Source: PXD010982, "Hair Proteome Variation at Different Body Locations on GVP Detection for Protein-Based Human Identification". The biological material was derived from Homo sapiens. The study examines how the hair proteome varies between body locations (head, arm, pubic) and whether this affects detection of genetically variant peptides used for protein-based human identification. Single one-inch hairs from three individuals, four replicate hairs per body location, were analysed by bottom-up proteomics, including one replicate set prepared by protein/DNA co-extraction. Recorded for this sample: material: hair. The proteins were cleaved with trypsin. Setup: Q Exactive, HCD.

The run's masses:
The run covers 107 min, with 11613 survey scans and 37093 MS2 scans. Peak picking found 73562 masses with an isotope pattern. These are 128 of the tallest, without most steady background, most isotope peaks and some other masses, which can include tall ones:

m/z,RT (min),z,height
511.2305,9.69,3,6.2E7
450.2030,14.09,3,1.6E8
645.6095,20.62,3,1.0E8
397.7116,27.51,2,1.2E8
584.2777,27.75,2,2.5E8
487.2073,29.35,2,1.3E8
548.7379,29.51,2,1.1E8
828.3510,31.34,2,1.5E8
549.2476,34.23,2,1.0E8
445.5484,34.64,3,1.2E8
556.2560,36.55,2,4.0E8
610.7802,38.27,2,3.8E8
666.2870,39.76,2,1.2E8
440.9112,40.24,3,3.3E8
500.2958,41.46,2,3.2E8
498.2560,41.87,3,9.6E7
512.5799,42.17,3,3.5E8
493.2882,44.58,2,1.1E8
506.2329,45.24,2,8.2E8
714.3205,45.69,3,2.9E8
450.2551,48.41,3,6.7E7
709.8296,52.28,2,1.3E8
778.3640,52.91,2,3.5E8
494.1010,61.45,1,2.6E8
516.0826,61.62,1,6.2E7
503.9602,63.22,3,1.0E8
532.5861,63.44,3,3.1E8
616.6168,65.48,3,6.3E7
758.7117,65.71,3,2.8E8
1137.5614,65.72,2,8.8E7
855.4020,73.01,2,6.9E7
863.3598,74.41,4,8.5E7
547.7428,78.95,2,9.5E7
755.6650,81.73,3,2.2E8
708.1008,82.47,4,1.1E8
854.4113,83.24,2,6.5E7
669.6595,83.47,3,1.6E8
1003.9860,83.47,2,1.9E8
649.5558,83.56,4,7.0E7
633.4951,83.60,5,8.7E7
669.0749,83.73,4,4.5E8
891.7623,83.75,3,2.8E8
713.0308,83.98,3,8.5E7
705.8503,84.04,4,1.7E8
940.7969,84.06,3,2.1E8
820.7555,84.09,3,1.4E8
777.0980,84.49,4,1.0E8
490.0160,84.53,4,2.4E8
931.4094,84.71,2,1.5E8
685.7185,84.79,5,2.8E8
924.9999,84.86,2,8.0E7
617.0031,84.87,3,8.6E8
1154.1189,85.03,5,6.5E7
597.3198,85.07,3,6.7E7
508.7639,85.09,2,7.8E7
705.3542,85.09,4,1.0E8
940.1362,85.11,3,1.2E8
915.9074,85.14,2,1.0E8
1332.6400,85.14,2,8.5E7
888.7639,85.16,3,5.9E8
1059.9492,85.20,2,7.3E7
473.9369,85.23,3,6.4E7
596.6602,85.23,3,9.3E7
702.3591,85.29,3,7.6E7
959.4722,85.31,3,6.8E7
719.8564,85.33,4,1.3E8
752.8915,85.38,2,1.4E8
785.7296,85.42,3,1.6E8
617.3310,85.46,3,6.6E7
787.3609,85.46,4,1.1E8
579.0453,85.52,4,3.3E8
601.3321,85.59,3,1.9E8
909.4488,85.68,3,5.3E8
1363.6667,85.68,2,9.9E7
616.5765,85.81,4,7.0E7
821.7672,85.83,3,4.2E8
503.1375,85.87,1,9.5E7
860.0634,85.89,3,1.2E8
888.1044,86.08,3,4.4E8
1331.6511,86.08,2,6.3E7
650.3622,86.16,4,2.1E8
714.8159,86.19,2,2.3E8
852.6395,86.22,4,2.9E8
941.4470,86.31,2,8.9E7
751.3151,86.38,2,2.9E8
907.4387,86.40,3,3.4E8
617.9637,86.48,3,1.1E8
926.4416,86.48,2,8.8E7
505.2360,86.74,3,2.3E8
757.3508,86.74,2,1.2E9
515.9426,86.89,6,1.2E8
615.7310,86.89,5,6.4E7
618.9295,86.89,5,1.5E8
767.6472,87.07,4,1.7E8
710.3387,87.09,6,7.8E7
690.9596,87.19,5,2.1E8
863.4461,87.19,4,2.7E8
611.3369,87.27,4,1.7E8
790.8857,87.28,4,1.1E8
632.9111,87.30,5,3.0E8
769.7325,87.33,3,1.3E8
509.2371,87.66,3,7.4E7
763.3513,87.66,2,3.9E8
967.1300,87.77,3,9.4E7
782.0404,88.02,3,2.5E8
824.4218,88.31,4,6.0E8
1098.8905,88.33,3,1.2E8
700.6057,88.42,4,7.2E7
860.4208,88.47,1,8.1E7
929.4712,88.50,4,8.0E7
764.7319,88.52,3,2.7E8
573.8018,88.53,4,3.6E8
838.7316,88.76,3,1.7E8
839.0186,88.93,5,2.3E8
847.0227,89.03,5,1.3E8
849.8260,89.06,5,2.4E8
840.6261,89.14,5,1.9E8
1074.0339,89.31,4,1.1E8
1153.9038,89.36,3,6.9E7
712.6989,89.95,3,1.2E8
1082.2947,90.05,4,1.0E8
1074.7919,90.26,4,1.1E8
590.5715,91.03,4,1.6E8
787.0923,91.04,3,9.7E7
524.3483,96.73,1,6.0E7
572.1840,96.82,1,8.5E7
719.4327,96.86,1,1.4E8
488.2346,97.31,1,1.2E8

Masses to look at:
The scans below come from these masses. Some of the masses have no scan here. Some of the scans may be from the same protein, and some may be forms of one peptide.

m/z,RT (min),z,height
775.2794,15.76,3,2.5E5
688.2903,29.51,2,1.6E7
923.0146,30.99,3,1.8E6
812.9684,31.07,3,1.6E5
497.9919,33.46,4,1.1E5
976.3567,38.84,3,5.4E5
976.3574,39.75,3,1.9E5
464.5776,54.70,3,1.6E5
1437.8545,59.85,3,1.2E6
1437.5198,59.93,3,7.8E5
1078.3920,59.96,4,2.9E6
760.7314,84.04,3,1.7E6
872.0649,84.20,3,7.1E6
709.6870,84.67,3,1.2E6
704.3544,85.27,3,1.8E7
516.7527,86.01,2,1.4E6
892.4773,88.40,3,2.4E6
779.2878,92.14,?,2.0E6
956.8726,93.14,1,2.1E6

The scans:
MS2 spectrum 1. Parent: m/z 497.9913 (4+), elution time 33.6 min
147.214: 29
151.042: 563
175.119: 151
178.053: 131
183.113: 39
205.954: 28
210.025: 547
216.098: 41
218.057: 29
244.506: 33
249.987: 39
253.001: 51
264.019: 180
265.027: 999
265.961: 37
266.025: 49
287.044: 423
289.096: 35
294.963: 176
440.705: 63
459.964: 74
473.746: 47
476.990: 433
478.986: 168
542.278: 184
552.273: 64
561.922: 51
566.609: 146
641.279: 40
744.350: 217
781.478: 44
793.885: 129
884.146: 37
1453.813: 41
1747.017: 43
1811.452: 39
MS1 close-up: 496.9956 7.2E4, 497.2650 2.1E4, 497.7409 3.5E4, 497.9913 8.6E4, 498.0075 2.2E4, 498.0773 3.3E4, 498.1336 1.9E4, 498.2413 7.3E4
Assignment: LC(+57.02)QVTSTDHGRTWSSPR selected as M+1 [90%]
Protein: Sialidase-2 (NEU2, Q9Y3R4)
What each peak is:
y_1	175.119
y_8^2	473.746
y_9^2	542.278
y_13^2	744.350
y_14^2	793.885

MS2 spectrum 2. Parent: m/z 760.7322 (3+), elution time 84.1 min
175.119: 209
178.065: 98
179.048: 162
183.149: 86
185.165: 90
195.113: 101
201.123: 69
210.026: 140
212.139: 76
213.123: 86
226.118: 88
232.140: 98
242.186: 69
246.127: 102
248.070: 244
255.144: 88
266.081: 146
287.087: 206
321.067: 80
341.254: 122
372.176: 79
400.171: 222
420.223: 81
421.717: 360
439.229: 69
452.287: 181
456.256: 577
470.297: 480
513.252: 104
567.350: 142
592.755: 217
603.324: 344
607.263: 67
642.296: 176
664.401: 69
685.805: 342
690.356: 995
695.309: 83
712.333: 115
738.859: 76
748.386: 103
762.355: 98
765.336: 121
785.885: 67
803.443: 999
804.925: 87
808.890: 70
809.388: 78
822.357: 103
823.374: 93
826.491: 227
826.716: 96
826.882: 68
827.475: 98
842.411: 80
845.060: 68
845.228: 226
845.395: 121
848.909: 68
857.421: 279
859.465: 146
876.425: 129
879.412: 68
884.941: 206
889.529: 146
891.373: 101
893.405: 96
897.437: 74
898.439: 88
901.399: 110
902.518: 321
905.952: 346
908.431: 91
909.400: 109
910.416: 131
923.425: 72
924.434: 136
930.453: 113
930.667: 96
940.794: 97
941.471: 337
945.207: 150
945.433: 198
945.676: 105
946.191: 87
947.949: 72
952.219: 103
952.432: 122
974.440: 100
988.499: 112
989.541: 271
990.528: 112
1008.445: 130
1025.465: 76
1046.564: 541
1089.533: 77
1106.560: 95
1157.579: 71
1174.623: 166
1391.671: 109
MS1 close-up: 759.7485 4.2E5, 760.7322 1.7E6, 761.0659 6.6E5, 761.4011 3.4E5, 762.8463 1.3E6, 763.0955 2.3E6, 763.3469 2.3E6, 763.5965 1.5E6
Assignment: KLVEPPPQGC(+57.02)QGSVISFPSPR [99%]
Protein: Sialidase-2 (NEU2, Q9Y3R4)
What each peak is:
y_1	175.119
y_4	456.256
y_5	603.324
y_6	690.356
y_7	803.443
y_8	902.518
y_9	989.541
y_10	1046.564
y_11	1174.623
y_13	1391.671
y_15^2	808.890
y_16^2	857.421
y_17^2	905.952
b_2	242.186
b_3	341.254
b_4	470.297
b_5	567.350
b_6	664.401
b_10	1106.560
y_2-17	255.144
y_4-17	439.229
y_16-17^2	848.909
y_17-17^2	897.437
b_4-18	452.287
b_10-17	1089.533
PP internal	195.113
IS internal	201.123
PQ internal	226.118
PPPQ internal	420.223
y_15^2 isotope	809.388

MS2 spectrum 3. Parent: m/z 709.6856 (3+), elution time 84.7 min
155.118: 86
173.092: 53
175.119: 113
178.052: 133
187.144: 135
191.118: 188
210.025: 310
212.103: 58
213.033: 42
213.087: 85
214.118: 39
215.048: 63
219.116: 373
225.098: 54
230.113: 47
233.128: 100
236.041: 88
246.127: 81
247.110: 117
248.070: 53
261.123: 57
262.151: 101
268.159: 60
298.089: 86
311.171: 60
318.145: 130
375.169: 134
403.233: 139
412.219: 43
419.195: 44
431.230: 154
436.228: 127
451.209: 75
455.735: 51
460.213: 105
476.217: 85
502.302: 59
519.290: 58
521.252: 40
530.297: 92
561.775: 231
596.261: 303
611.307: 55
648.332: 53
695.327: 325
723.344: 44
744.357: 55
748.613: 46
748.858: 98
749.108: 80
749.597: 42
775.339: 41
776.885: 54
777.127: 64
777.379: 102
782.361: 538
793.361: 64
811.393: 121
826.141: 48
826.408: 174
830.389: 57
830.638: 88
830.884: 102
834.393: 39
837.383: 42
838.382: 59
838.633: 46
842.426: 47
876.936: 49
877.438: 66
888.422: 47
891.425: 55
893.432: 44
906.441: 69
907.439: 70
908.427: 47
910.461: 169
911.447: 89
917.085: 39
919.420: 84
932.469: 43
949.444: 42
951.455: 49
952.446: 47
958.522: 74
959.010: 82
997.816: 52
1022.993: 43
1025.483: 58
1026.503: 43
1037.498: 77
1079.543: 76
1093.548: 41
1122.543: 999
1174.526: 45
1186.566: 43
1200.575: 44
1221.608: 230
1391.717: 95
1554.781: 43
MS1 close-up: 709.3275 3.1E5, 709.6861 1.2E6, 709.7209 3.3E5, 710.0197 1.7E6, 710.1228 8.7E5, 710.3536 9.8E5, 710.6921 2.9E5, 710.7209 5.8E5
Assignment: M(+15.99)VQTPYGIVPDVYEKESR [99%]
Protein: Dual specificity protein phosphatase 14 (DUSP14, O95147)
What each peak is:
y_1	175.119
y_2	262.151
y_4	519.290
y_5	648.332
y_6	811.393
y_7	910.461
y_7^2	455.735
y_8	1025.483
y_9	1122.543
y_9^2	561.775
y_10	1221.608
y_10^2	611.307
y_12	1391.717
y_13	1554.781
y_15^2	876.936
b_2	247.110
b_3	375.169
b_4	476.217
b_7	793.361
b_8	906.441
y_7-17	893.432
y_16-17^2	932.469
b_3-64	311.171
b_4-64	412.219
b_7-18	775.339
b_8-18	888.422
a_2	219.116
PYG internal	318.145
TPYG internal	419.195
PYGI internal	431.230
PYGIV internal	530.297
y_15^2 isotope	877.438
b_8 isotope	907.439

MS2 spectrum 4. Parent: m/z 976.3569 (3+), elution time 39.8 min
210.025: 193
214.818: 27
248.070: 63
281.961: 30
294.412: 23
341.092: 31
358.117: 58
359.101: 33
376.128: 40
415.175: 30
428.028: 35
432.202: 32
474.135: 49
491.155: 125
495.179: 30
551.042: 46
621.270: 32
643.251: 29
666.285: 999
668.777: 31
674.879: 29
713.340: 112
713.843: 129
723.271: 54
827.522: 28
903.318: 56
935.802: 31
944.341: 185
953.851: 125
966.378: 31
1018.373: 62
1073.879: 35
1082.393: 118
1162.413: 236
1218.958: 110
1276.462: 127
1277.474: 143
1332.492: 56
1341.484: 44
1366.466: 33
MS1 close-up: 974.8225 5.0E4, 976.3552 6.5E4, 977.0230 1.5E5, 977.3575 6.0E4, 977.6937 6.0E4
Assignment: C(+57.02)SQDLC(+57.02)QETC(+57.02)C(+57.02)RPSC(+57.02)C(+57.02)QTTC(+57.02)C(+57.02)R [90%]
Protein: Keratin-associated protein 4-7 (KRTAP4-7, Q9BYR0) (or a close relative)
What each peak is:
y_3	495.179
y_13^2	903.318
y_14^2	953.851
y_15^2	1018.373
y_16^2	1082.393
y_17^2	1162.413
y_18^2	1218.958
y_19^2	1276.462
b_2	248.070
b_3	376.128
b_4	491.155
y_16-17^2	1073.879
b_3-18	358.117
b_3-17	359.101
b_4-17	474.135

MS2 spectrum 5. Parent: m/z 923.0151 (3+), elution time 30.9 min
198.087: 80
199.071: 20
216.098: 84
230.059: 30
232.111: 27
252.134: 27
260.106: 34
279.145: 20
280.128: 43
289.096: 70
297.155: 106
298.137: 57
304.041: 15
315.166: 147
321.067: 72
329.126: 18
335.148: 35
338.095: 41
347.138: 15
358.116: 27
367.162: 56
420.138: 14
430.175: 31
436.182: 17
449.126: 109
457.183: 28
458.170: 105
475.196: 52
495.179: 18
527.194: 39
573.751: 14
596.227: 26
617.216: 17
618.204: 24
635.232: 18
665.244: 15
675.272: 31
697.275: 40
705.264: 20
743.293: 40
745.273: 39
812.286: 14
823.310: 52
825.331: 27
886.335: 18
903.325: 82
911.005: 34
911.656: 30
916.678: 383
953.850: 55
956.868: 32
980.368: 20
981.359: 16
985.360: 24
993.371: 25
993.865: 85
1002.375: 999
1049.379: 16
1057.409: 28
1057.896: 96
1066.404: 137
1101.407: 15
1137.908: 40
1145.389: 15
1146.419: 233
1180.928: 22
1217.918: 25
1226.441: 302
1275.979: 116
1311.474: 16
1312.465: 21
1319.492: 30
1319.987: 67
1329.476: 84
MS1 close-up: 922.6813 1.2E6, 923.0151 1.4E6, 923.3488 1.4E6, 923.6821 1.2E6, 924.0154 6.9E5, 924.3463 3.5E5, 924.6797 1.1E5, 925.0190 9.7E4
Compared with scan 4, this peptide measures about 160.03 Da lighter. The peaks in common include that scan's y_3, y_13^2 and y_14^2. Moved by the same mass: scan 4's b_3 to 216.098 (b_2 here).
Assignment: SQDLC(+57.02)QETC(+57.02)C(+57.02)RPSC(+57.02)C(+57.02)QTTC(+57.02)C(+57.02)R [99%]
Protein: Keratin-associated protein 4-7 (KRTAP4-7, Q9BYR0) (or a close relative)
What each peak is:
y_2	335.148
y_3	495.179
y_4	596.227
y_5	697.275
y_6	825.331
y_7	985.360
y_8	1145.389
y_10	1329.476
y_10^2	665.244
y_11^2	743.293
y_12^2	823.310
y_13^2	903.325
y_14^2	953.850
b_2	216.098
y_10-18	1311.474
y_10-17	1312.465
b_2-18	198.087
b_2-17	199.071

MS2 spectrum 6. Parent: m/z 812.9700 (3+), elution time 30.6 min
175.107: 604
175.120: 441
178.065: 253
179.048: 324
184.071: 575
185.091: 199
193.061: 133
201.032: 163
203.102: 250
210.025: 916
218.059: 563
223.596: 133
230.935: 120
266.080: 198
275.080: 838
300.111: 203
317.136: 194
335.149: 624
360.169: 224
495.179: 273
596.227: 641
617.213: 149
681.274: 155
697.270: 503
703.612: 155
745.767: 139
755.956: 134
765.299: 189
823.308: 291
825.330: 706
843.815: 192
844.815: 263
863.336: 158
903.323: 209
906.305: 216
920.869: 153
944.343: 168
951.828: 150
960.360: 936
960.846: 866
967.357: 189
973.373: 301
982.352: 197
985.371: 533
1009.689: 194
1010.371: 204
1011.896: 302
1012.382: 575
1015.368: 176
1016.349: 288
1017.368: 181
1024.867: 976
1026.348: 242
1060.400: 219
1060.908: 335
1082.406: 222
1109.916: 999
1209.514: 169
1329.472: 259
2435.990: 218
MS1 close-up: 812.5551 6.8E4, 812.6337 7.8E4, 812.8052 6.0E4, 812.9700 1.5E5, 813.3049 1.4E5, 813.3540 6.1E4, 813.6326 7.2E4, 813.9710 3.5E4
Against scan 5, this peptide measures about 330.14 Da lighter. The peaks in common include that scan's y_3, y_4, y_5, y_6, y_7, y_10, y_12^2 and y_13^2.
Assignment: LC(+57.02)QETC(+57.02)C(+57.02)RPSC(+57.02)C(+57.02)QTTC(+57.02)C(+57.02)R [90%]
Protein: Keratin-associated protein 4-7 (KRTAP4-7, Q9BYR0) (or a close relative)
What each peak is:
y_1	175.120
y_2	335.149
y_3	495.179
y_4	596.227
y_5	697.270
y_6	825.330
y_7	985.371
y_10	1329.472
y_12^2	823.308
y_13^2	903.323
y_16^2	1082.406
y_2-18	317.136
y_7-18	967.357

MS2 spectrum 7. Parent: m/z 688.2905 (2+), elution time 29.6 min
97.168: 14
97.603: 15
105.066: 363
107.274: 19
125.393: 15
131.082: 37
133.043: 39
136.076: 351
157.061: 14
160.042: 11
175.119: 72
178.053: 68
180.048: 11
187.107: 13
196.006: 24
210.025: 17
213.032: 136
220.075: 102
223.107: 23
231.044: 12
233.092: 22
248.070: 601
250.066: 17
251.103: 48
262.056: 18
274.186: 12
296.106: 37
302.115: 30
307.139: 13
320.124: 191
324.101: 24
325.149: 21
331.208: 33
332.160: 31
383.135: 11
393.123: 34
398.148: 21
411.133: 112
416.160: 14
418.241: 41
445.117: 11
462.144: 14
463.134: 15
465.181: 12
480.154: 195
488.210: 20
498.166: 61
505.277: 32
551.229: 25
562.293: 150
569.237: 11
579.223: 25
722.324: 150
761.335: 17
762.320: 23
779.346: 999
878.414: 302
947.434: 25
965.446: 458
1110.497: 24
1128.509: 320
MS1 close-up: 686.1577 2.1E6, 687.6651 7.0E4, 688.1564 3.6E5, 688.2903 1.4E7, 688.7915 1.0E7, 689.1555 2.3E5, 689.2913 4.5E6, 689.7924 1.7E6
Assignment: SC(+57.02)YSVGC(+57.02)GSSGVR [99%]
Protein: Keratin-associated protein 13-2 (KRTAP13-2, Q52LG2) (or a close relative)
What each peak is:
y_1	175.119
y_2	274.186
y_3	331.208
y_4	418.241
y_5	505.277
y_6	562.293
y_7	722.324
y_8	779.346
y_9	878.414
y_10	965.446
y_11	1128.509
b_2	248.070
b_3	411.133
b_4	498.166
y_8-18	761.335
y_8-17	762.320
y_10-18	947.434
y_11-18	1110.497
b_3-18	393.123
b_4-18	480.154
b_5-18	579.223
a_2	220.075
a_3	383.135
SV internal	187.107
YS-28 internal	223.107
YS-18 internal	233.092
YS internal	251.103
C(+57.02)Y-28 internal	296.106
C(+57.02)Y internal	324.101
imm(C(cam))	133.043
imm(Y)	136.076

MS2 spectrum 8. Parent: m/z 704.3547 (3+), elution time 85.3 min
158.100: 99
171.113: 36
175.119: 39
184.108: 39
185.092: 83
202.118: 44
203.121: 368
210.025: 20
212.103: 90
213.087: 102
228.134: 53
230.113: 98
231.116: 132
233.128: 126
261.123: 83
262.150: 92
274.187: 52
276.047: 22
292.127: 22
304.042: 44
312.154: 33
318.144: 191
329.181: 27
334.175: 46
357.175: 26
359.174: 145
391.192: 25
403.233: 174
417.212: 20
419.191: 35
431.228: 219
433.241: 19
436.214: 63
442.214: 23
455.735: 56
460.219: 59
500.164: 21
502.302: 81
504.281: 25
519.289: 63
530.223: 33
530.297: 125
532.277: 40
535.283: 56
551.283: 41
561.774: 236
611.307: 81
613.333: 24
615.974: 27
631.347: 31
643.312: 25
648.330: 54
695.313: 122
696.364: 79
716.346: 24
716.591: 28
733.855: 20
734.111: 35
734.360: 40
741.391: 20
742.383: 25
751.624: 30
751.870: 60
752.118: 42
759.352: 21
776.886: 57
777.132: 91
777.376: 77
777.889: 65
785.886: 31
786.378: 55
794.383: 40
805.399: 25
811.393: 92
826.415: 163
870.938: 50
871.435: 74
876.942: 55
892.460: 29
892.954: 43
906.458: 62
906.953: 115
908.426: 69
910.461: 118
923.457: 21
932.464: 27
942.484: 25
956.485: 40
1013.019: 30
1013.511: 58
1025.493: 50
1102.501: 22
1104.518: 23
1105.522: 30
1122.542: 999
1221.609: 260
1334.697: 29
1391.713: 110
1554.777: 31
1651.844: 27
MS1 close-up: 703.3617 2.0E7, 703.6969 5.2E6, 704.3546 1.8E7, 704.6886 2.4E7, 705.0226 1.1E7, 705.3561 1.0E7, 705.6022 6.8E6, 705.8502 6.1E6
Relative to scan 3, the neutral mass is about 15.99 Da lighter. Shared peaks include that scan's y_8, y_9, y_9^2, y_10, y_10^2, y_12, y_13 and y_15^2. Moved by the same mass: scan 3's b_2 to 231.116, b_3 to 359.174, b_4 to 460.219.
Assignment: MVQTPYGIVPDVYEKESR [99%]
Protein: Dual specificity protein phosphatase 14 (DUSP14, O95147)
What each peak is:
y_1	175.119
y_2	262.150
y_3	391.192
y_4	519.289
y_5	648.330
y_6	811.393
y_7	910.461
y_7^2	455.735
y_8	1025.493
y_9	1122.542
y_9^2	561.774
y_10	1221.609
y_10^2	611.307
y_11	1334.697
y_12	1391.713
y_12^2	696.364
y_13	1554.777
y_13^2	777.889
y_14	1651.844
y_14^2	826.415
y_15^2	876.942
b_2	231.116
b_3	359.174
b_4	460.219
y_9-17	1105.522
y_16-17^2	932.464
b_4-18	442.214
b_7-18	759.352
a_2	203.121
GI internal	171.113
PD-28 internal	185.092
QT-28 internal	202.118
QT-18 internal	212.103
PD internal	213.087
VQ internal	228.134
QT internal	230.113
PY-28 internal	233.128
PY internal	261.123
VPD internal	312.154
PYG internal	318.144
VQT internal	329.181
YGI internal	334.175
TPYG internal	419.191
PYGI internal	431.228
YGIV internal	433.241
PYGIV internal	530.297

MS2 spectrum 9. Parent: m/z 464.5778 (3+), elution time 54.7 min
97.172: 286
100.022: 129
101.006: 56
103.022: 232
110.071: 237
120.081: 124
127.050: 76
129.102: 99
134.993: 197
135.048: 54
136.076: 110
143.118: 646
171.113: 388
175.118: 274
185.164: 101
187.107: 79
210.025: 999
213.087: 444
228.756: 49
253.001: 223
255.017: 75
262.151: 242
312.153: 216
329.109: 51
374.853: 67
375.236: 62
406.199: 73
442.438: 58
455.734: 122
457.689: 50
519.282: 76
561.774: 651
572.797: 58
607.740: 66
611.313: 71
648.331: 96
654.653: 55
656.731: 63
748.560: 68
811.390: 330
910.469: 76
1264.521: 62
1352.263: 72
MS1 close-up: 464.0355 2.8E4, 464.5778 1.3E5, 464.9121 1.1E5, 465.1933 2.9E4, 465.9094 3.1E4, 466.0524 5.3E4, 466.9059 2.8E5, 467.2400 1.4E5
Relative to scan 8, the neutral mass is about 719.33 Da lighter. Recurring here: that scan's y_2, y_4, y_5, y_6, y_7, y_7^2, y_9^2 and y_10^2.
Assignment: GIVPDVYEKESR [99%]
Protein: Dual specificity protein phosphatase 14 (DUSP14, O95147)
What each peak is:
y_1	175.118
y_2	262.151
y_4	519.282
y_5	648.331
y_6	811.390
y_6^2	406.199
y_7	910.469
y_7^2	455.734
y_9^2	561.774
y_9^3	374.853
y_10^2	611.313
b_2	171.113
a_2	143.118
PD internal	213.087
VPD internal	312.153
imm(Y)	136.076

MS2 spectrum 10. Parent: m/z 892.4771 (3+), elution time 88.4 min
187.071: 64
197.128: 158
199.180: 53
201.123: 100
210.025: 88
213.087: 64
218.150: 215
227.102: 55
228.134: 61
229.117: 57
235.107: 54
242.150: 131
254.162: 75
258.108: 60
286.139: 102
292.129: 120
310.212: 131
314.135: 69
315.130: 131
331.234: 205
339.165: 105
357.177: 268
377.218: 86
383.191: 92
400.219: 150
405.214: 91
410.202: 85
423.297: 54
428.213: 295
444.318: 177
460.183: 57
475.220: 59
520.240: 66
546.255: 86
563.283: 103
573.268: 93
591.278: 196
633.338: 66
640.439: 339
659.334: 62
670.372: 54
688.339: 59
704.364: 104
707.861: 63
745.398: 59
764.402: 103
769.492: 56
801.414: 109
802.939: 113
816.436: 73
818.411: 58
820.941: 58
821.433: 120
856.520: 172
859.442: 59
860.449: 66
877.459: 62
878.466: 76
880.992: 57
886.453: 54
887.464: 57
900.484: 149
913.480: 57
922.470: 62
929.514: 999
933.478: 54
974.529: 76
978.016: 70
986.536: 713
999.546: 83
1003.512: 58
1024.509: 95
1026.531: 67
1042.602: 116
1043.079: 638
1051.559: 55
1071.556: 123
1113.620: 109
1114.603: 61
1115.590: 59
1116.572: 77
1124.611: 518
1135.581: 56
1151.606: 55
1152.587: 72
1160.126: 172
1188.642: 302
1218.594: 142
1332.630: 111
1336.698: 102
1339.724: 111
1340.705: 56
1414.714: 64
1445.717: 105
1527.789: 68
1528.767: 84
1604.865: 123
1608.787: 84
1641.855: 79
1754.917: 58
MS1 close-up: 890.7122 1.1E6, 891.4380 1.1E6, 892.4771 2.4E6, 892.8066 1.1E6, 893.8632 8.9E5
Assignment: ADLGAYLNPRPPAPEAWSEPVLLAK [99%]
Protein: Sialidase-2 (NEU2, Q9Y3R4)
What each peak is:
y_2	218.150
y_3	331.234
y_4	444.318
y_6	640.439
y_7	769.492
y_8	856.520
y_9	1042.602
y_10	1113.620
y_12	1339.724
y_12^2	670.372
y_15	1604.865
y_15^2	802.939
y_16^2	880.992
y_17^2	929.514
y_18^2	986.536
y_19^2	1043.079
y_20^2	1124.611
y_21^2	1160.126
y_22^2	1188.642
b_2	187.071
b_4	357.177
b_5	428.213
b_6	591.278
b_7	704.364
b_8	818.411
b_10	1071.556
b_12^2	633.338
b_13	1336.698
b_21^2	1116.572
y_2-17	201.123
y_14-18^2	745.398
y_18-17^2	978.016
y_20-18^2	1115.590
b_4-18	339.165
b_5-18	410.202
b_6-18	573.268
a_5	400.219
a_6	563.283
PV internal	197.128
PE internal	227.102
LN internal	228.134
DL internal	229.117
AY internal	235.107
LGA internal	242.150
PR internal	254.162
DLG internal	286.139
GAY internal	292.129
PVL internal	310.212
SEP internal	314.135
LGAY internal	405.214
PVLL internal	423.297

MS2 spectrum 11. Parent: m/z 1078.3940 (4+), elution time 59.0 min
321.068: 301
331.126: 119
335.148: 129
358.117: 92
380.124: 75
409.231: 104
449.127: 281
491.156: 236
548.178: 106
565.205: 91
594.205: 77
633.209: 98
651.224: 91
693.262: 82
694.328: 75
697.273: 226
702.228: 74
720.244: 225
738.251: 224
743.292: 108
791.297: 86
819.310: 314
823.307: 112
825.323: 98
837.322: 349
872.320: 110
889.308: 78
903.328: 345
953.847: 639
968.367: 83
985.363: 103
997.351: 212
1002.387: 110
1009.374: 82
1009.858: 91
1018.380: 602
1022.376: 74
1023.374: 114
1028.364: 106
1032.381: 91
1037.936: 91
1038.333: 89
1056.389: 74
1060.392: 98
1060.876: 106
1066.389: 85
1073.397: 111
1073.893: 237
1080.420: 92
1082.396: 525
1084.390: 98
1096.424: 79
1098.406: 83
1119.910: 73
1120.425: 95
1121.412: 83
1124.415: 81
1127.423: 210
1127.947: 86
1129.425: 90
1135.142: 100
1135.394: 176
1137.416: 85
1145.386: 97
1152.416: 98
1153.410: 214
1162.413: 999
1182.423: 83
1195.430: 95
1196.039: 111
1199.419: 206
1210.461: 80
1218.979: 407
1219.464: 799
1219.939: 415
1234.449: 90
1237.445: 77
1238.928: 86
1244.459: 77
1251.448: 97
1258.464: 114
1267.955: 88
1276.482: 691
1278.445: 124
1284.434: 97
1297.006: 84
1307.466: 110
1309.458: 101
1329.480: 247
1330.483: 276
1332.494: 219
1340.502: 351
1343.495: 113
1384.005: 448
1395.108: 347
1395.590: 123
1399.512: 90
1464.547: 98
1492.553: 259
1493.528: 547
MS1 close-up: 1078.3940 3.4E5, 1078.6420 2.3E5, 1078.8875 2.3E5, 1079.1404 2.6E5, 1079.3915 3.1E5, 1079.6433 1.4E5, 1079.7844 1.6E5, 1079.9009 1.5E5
Against scan 4, this peptide measures about 1383.50 Da heavier. The peaks in common include that scan's y_13^2, y_14^2, y_15^2, y_16^2, y_17^2, y_18^2 and y_19^2.
Assignment: VSSC(+57.02)C(+57.02)GSVC(+57.02)SDQGC(+57.02)SQDLC(+57.02)QETC(+57.02)C(+57.02)RPSC(+57.02)C(+57.02)QTTC(+57.02)C(+57.02)R [99%]
Protein: Keratin-associated protein 4-7 (KRTAP4-7, Q9BYR0) (or a close relative)
What each peak is:
y_2	335.148
y_5	697.273
y_6	825.323
y_7	985.363
y_8	1145.386
y_10	1329.480
y_11^2	743.292
y_12^2	823.307
y_13^2	903.328
y_14^2	953.847
y_15^2	1018.380
y_16^2	1082.396
y_17^2	1162.413
y_18^2	1218.979
y_19^2	1276.482
y_20^2	1340.502
y_21^2	1384.005
y_23^2	1492.553
b_5	594.205
b_6	651.224
b_7	738.251
b_8	837.322
b_9	997.351
b_10	1084.390
b_11	1199.419
y_15-18^2	1009.374
y_15-17^2	1009.858
y_16-18^2	1073.397
y_17-18^2	1153.410
y_18-17^2	1210.461
y_19-17^2	1267.955
b_6-18	633.209
b_7-18	720.244
b_8-18	819.310
b_10-18	1066.389
b_12-18	1309.458
a_10	1056.389
prec-18^4	1073.893
C(+57.02)C(+57.02) internal	321.068
SDQ internal	331.126
C(+57.02)C(+57.02)Q internal	449.127
C(+57.02)SDQ internal	491.156
y_10 isotope	1330.483

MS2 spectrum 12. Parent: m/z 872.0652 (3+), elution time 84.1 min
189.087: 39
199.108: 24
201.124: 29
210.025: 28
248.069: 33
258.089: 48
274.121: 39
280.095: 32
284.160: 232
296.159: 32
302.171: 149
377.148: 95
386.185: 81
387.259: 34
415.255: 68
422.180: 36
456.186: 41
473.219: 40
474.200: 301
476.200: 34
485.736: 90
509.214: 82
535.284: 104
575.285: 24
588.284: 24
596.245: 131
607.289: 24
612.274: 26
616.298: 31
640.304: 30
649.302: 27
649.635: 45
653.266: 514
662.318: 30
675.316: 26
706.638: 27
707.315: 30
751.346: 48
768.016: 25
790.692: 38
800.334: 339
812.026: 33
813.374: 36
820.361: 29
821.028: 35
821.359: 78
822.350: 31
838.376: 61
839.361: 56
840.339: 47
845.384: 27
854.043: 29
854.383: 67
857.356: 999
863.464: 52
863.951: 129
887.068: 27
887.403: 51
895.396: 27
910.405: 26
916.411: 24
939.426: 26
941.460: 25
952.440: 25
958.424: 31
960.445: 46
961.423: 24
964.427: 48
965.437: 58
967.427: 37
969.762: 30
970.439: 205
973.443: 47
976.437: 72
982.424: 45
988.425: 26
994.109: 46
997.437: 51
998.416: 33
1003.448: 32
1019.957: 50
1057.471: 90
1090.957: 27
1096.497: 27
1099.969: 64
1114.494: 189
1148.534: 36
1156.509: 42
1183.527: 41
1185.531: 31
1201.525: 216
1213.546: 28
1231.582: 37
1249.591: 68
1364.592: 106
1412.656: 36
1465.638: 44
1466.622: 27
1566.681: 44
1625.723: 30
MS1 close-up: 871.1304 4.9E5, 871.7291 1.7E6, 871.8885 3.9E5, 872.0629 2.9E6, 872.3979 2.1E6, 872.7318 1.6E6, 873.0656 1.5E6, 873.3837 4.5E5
Assignment: TSLLC(+57.02)SPC(+57.02)KTTYSGSLGFGSSSC(+57.02)R selected as M+1 [99%]
Protein: Keratin-associated protein 13-2 (KRTAP13-2, Q52LG2) (or a close relative)
What each peak is:
y_3	422.180
y_4	509.214
y_5	596.245
y_6	653.266
y_7	800.334
y_8	857.356
y_9	970.439
y_10	1057.471
y_11	1114.494
y_12	1201.525
y_13	1364.592
y_14	1465.638
y_15	1566.681
y_18^2	976.437
y_19^2	1019.957
y_20^2	1099.969
y_21^2	1156.509
b_2	189.087
b_3	302.171
b_4	415.255
b_5	575.285
b_6	662.318
b_10	1148.534
b_11	1249.591
b_12	1412.656
b_21^2	1096.497
y_18-18^2	967.427
y_20-18^2	1090.957
b_3-18	284.160
b_11-18	1231.582
b_11-18^2	616.298
b_15-18	1625.723
b_15-18^2	813.374
a_4	387.259
SL internal	201.124
C(+57.02)S internal	248.069
PC(+57.02) internal	258.089
LC(+57.02) internal	274.121
PC(+57.02)K internal	386.185
SPC(+57.02)K internal	473.219
PC(+57.02)KTT internal	588.284
PC(+57.02)KTTY internal	751.346

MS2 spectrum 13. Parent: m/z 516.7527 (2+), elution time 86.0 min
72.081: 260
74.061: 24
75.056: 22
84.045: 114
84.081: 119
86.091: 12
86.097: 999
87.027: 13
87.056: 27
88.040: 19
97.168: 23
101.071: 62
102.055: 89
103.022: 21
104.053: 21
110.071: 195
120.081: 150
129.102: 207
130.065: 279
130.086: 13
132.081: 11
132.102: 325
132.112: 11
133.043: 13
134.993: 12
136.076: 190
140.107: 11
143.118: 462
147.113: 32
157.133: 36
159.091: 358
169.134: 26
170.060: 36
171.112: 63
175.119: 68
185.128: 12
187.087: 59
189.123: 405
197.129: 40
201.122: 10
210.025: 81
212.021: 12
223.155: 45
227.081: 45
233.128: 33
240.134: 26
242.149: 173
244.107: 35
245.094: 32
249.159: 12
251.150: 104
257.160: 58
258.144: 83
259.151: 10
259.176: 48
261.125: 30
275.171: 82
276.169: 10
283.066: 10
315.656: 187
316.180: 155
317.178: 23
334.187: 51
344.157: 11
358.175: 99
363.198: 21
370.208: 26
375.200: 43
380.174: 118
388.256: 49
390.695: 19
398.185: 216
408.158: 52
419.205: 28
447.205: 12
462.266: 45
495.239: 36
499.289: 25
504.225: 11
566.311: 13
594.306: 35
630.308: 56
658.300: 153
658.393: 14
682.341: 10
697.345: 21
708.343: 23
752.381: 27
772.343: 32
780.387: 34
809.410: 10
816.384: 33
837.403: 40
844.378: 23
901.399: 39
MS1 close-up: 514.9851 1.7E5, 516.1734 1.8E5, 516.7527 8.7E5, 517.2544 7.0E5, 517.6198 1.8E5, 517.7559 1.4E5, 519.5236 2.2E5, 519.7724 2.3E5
Assignment: HLM(+15.99)PYWGI [99%]
Protein: Dual specificity protein phosphatase 14 (DUSP14, O95147)
What each peak is:
y_1	132.102
y_2	189.123
y_3	375.200
b_2	251.150
b_3	398.185
b_4	495.239
b_5	658.300
b_6	844.378
b_7	901.399
y_2-18	171.112
b_3-64	334.187
b_3-18	380.174
b_5-64	594.306
b_6-64	780.387
b_7-64	837.403
a_2	223.155
a_5	630.308
a_6	816.384
WG internal	244.107
M(+15.99)P internal	245.094
LM(+15.99) internal	261.125
M(+15.99)PY internal	408.158
PYW internal	447.205
PYWG internal	504.225
imm(L/I)	86.097
imm(M)	104.053
imm(H)	110.071
imm(Y)	136.076
imm(W)	159.091

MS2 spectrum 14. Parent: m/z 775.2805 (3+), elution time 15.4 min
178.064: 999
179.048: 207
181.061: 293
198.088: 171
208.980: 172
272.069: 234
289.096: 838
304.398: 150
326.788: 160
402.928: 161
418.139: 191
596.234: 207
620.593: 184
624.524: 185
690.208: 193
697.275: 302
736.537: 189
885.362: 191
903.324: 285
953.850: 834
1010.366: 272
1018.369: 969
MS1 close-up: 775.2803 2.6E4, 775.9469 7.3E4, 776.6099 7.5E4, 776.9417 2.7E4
Relative to scan 5, the neutral mass is about 443.20 Da lighter. The peaks in common include that scan's y_5, y_13^2 and y_14^2.
Assignment: C(+57.02)QETC(+57.02)C(+57.02)RPSC(+57.02)C(+57.02)QTTC(+57.02)C(+57.02)R [90%]
Protein: Keratin-associated protein 4-7 (KRTAP4-7, Q9BYR0) (or a close relative)
What each peak is:
y_5	697.275
y_13^2	903.324
y_14^2	953.850
y_15^2	1018.369
b_2	289.096
b_3	418.139
b_2-17	272.069

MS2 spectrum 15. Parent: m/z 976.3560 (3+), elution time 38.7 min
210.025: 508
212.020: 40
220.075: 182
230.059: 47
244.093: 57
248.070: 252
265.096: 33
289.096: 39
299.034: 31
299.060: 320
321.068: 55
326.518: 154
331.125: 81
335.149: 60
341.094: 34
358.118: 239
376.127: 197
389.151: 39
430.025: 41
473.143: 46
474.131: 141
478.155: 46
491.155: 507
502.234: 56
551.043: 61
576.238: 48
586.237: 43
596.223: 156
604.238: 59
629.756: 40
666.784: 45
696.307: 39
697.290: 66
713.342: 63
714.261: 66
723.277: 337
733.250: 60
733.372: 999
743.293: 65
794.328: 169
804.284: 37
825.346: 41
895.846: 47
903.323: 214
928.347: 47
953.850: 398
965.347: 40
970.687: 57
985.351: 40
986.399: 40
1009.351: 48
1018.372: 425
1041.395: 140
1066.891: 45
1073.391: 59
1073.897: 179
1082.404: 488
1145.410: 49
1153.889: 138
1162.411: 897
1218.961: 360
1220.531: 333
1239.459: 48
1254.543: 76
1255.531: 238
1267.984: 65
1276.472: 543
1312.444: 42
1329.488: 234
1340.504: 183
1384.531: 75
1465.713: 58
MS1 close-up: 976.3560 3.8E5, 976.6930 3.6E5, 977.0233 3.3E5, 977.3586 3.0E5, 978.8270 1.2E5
Same precursor as scan 4. Recurring here: scan 4's b_4, y_13^2, y_14^2, y_15^2, y_16^2, y_17^2, y_18^2 and y_19^2.
Assignment: C(+57.02)SQDLC(+57.02)QETC(+57.02)C(+57.02)RPSC(+57.02)C(+57.02)QTTC(+57.02)C(+57.02)R [99%]
Protein: Keratin-associated protein 4-7 (KRTAP4-7, Q9BYR0) (or a close relative)
What each peak is:
y_2	335.149
y_4	596.223
y_6	825.346
y_7	985.351
y_8	1145.410
y_10	1329.488
y_11^2	743.293
y_13^2	903.323
y_14^2	953.850
y_15^2	1018.372
y_16^2	1082.404
y_17^2	1162.411
y_18^2	1218.961
y_19^2	1276.472
y_20^2	1340.504
b_2	248.070
b_3	376.127
b_4	491.155
b_5	604.238
y_3-17	478.155
y_10-17	1312.444
y_15-18^2	1009.351
y_16-18^2	1073.391
y_16-17^2	1073.897
y_17-17^2	1153.889
b_2-18	230.059
b_3-18	358.118
b_4-18	473.143
b_4-17	474.131
b_5-18	586.237
a_2	220.075
prec-17^3	970.687
QD internal	244.093
C(+57.02)Q internal	289.096
C(+57.02)C(+57.02) internal	321.068
SQD internal	331.125
DLC(+57.02) internal	389.151

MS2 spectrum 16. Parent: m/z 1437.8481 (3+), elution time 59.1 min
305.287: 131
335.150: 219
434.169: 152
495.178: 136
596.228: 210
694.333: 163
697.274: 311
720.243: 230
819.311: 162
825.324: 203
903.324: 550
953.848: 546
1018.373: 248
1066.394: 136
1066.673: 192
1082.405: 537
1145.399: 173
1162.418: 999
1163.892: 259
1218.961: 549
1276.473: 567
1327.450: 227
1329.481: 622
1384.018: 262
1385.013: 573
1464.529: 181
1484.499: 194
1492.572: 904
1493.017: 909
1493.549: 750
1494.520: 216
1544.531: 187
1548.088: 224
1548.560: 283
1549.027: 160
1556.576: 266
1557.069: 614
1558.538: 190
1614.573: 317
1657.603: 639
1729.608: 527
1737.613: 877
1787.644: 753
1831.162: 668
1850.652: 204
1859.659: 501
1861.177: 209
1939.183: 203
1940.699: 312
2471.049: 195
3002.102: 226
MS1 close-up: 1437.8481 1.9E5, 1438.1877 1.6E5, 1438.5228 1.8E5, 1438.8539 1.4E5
Relative to scan 11, the neutral mass is about 0.98 Da heavier. Recurring here: scan 11's y_10, y_13^2, y_14^2, y_15^2, y_16^2, y_17^2, y_18^2 and y_19^2. Shifted by that mass, divided by the ion's charge: scan 11's y_23^2 to 1493.017.
Assignment: VSSC(+57.02)C(+57.02)GSVC(+57.02)SDQGC(+57.02)SQ(+0.98)DLC(+57.02)QETC(+57.02)C(+57.02)RPSC(+57.02)C(+57.02)QTTC(+57.02)C(+57.02)R [85%]; alternatively VSSC(+57.02)C(+57.02)GSVC(+57.02)SDQ(+0.98)GC(+57.02)SQDLC(+57.02)QETC(+57.02)C(+57.02)RPSC(+57.02)C(+57.02)QTTC(+57.02)C(+57.02)R [5%]
The fragments leave the site open.
Protein: Keratin-associated protein 4-7 (KRTAP4-7, Q9BYR0) (or a close relative)
What each peak is under the best match:
y_2	335.150
y_3	495.178
y_4	596.228
y_5	697.274
y_6	825.324
y_8	1145.399
y_10	1329.481
y_13^2	903.324
y_14^2	953.848
y_15^2	1018.373
y_16^2	1082.405
y_17^2	1162.418
y_18^2	1218.961
y_19^2	1276.473
y_22^2	1464.529
y_23^2	1493.017
y_24^2	1557.069
y_25^2	1614.573
y_28^2	1787.644
y_29^2	1831.162
y_30^2	1859.659
b_4	434.169
b_12	1327.450
b_14	1544.531
y_23-17^2	1484.499
y_24-17^2	1548.560
y_27-17^2	1729.608
y_30-18^2	1850.652
b_7-18	720.243
b_8-18	819.311
b_10-18	1066.394

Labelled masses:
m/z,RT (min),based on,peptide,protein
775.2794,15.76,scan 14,C(+57.02)QETC(+57.02)C(+57.02)RPSC(+57.02)C(+57.02)QTTC(+57.02)C(+57.02)R,KRTAP4-7 (or a close relative)
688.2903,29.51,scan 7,SC(+57.02)YSVGC(+57.02)GSSGVR,KRTAP13-2 (or a close relative)
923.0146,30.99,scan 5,SQDLC(+57.02)QETC(+57.02)C(+57.02)RPSC(+57.02)C(+57.02)QTTC(+57.02)C(+57.02)R,KRTAP4-7 (or a close relative)
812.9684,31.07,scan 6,LC(+57.02)QETC(+57.02)C(+57.02)RPSC(+57.02)C(+57.02)QTTC(+57.02)C(+57.02)R,KRTAP4-7 (or a close relative)
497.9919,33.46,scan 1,LC(+57.02)QVTSTDHGRTWSSPR selected as M+1,NEU2
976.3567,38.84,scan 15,C(+57.02)SQDLC(+57.02)QETC(+57.02)C(+57.02)RPSC(+57.02)C(+57.02)QTTC(+57.02)C(+57.02)R,KRTAP4-7 (or a close relative)
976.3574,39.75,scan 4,C(+57.02)SQDLC(+57.02)QETC(+57.02)C(+57.02)RPSC(+57.02)C(+57.02)QTTC(+57.02)C(+57.02)R,KRTAP4-7 (or a close relative)
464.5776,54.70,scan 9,GIVPDVYEKESR,DUSP14
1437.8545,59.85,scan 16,VSSC(+57.02)C(+57.02)GSVC(+57.02)SDQGC(+57.02)SQ(+0.98)DLC(+57.02)QETC(+57.02)C(+57.02)RPSC(+57.02)C(+57.02)QTTC(+57.02)C(+57.02)R (site uncertain),KRTAP4-7 (or a close relative)
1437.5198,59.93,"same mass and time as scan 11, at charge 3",VSSC(+57.02)C(+57.02)GSVC(+57.02)SDQGC(+57.02)SQDLC(+57.02)QETC(+57.02)C(+57.02)RPSC(+57.02)C(+57.02)QTTC(+57.02)C(+57.02)R,KRTAP4-7 (or a close relative)
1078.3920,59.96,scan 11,VSSC(+57.02)C(+57.02)GSVC(+57.02)SDQGC(+57.02)SQDLC(+57.02)QETC(+57.02)C(+57.02)RPSC(+57.02)C(+57.02)QTTC(+57.02)C(+57.02)R,KRTAP4-7 (or a close relative)
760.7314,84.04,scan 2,KLVEPPPQGC(+57.02)QGSVISFPSPR,NEU2
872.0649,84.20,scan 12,TSLLC(+57.02)SPC(+57.02)KTTYSGSLGFGSSSC(+57.02)R selected as M+1,KRTAP13-2 (or a close relative)
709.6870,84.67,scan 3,M(+15.99)VQTPYGIVPDVYEKESR,DUSP14
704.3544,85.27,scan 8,MVQTPYGIVPDVYEKESR,DUSP14
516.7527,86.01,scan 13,HLM(+15.99)PYWGI,DUSP14
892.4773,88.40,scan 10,ADLGAYLNPRPPAPEAWSEPVLLAK,NEU2
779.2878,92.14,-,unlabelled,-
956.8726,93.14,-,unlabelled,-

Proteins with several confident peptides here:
- Scans 1, 2 and 10: 3 peptides of Sialidase-2 (NEU2, Q9Y3R4). These scans cover residues 124-140, 263-283 and 305-329 of its 380 residues.
- Scans 3, 8, 9 and 13: 3 peptides of Dual specificity protein phosphatase 14 (DUSP14, O95147). These scans cover residues 173-198 of its 198 residues.
- Scans 4, 5, 6, 11, 14, 15 and 16: 5 peptides of Keratin-associated protein 4-7 (KRTAP4-7, Q9BYR0). These scans cover residues 2-36 of its 155 residues.
- Scans 7 and 12: 2 peptides of Keratin-associated protein 13-2 (KRTAP13-2, Q52LG2). These scans cover residues 85-108 and 116-128 of its 175 residues.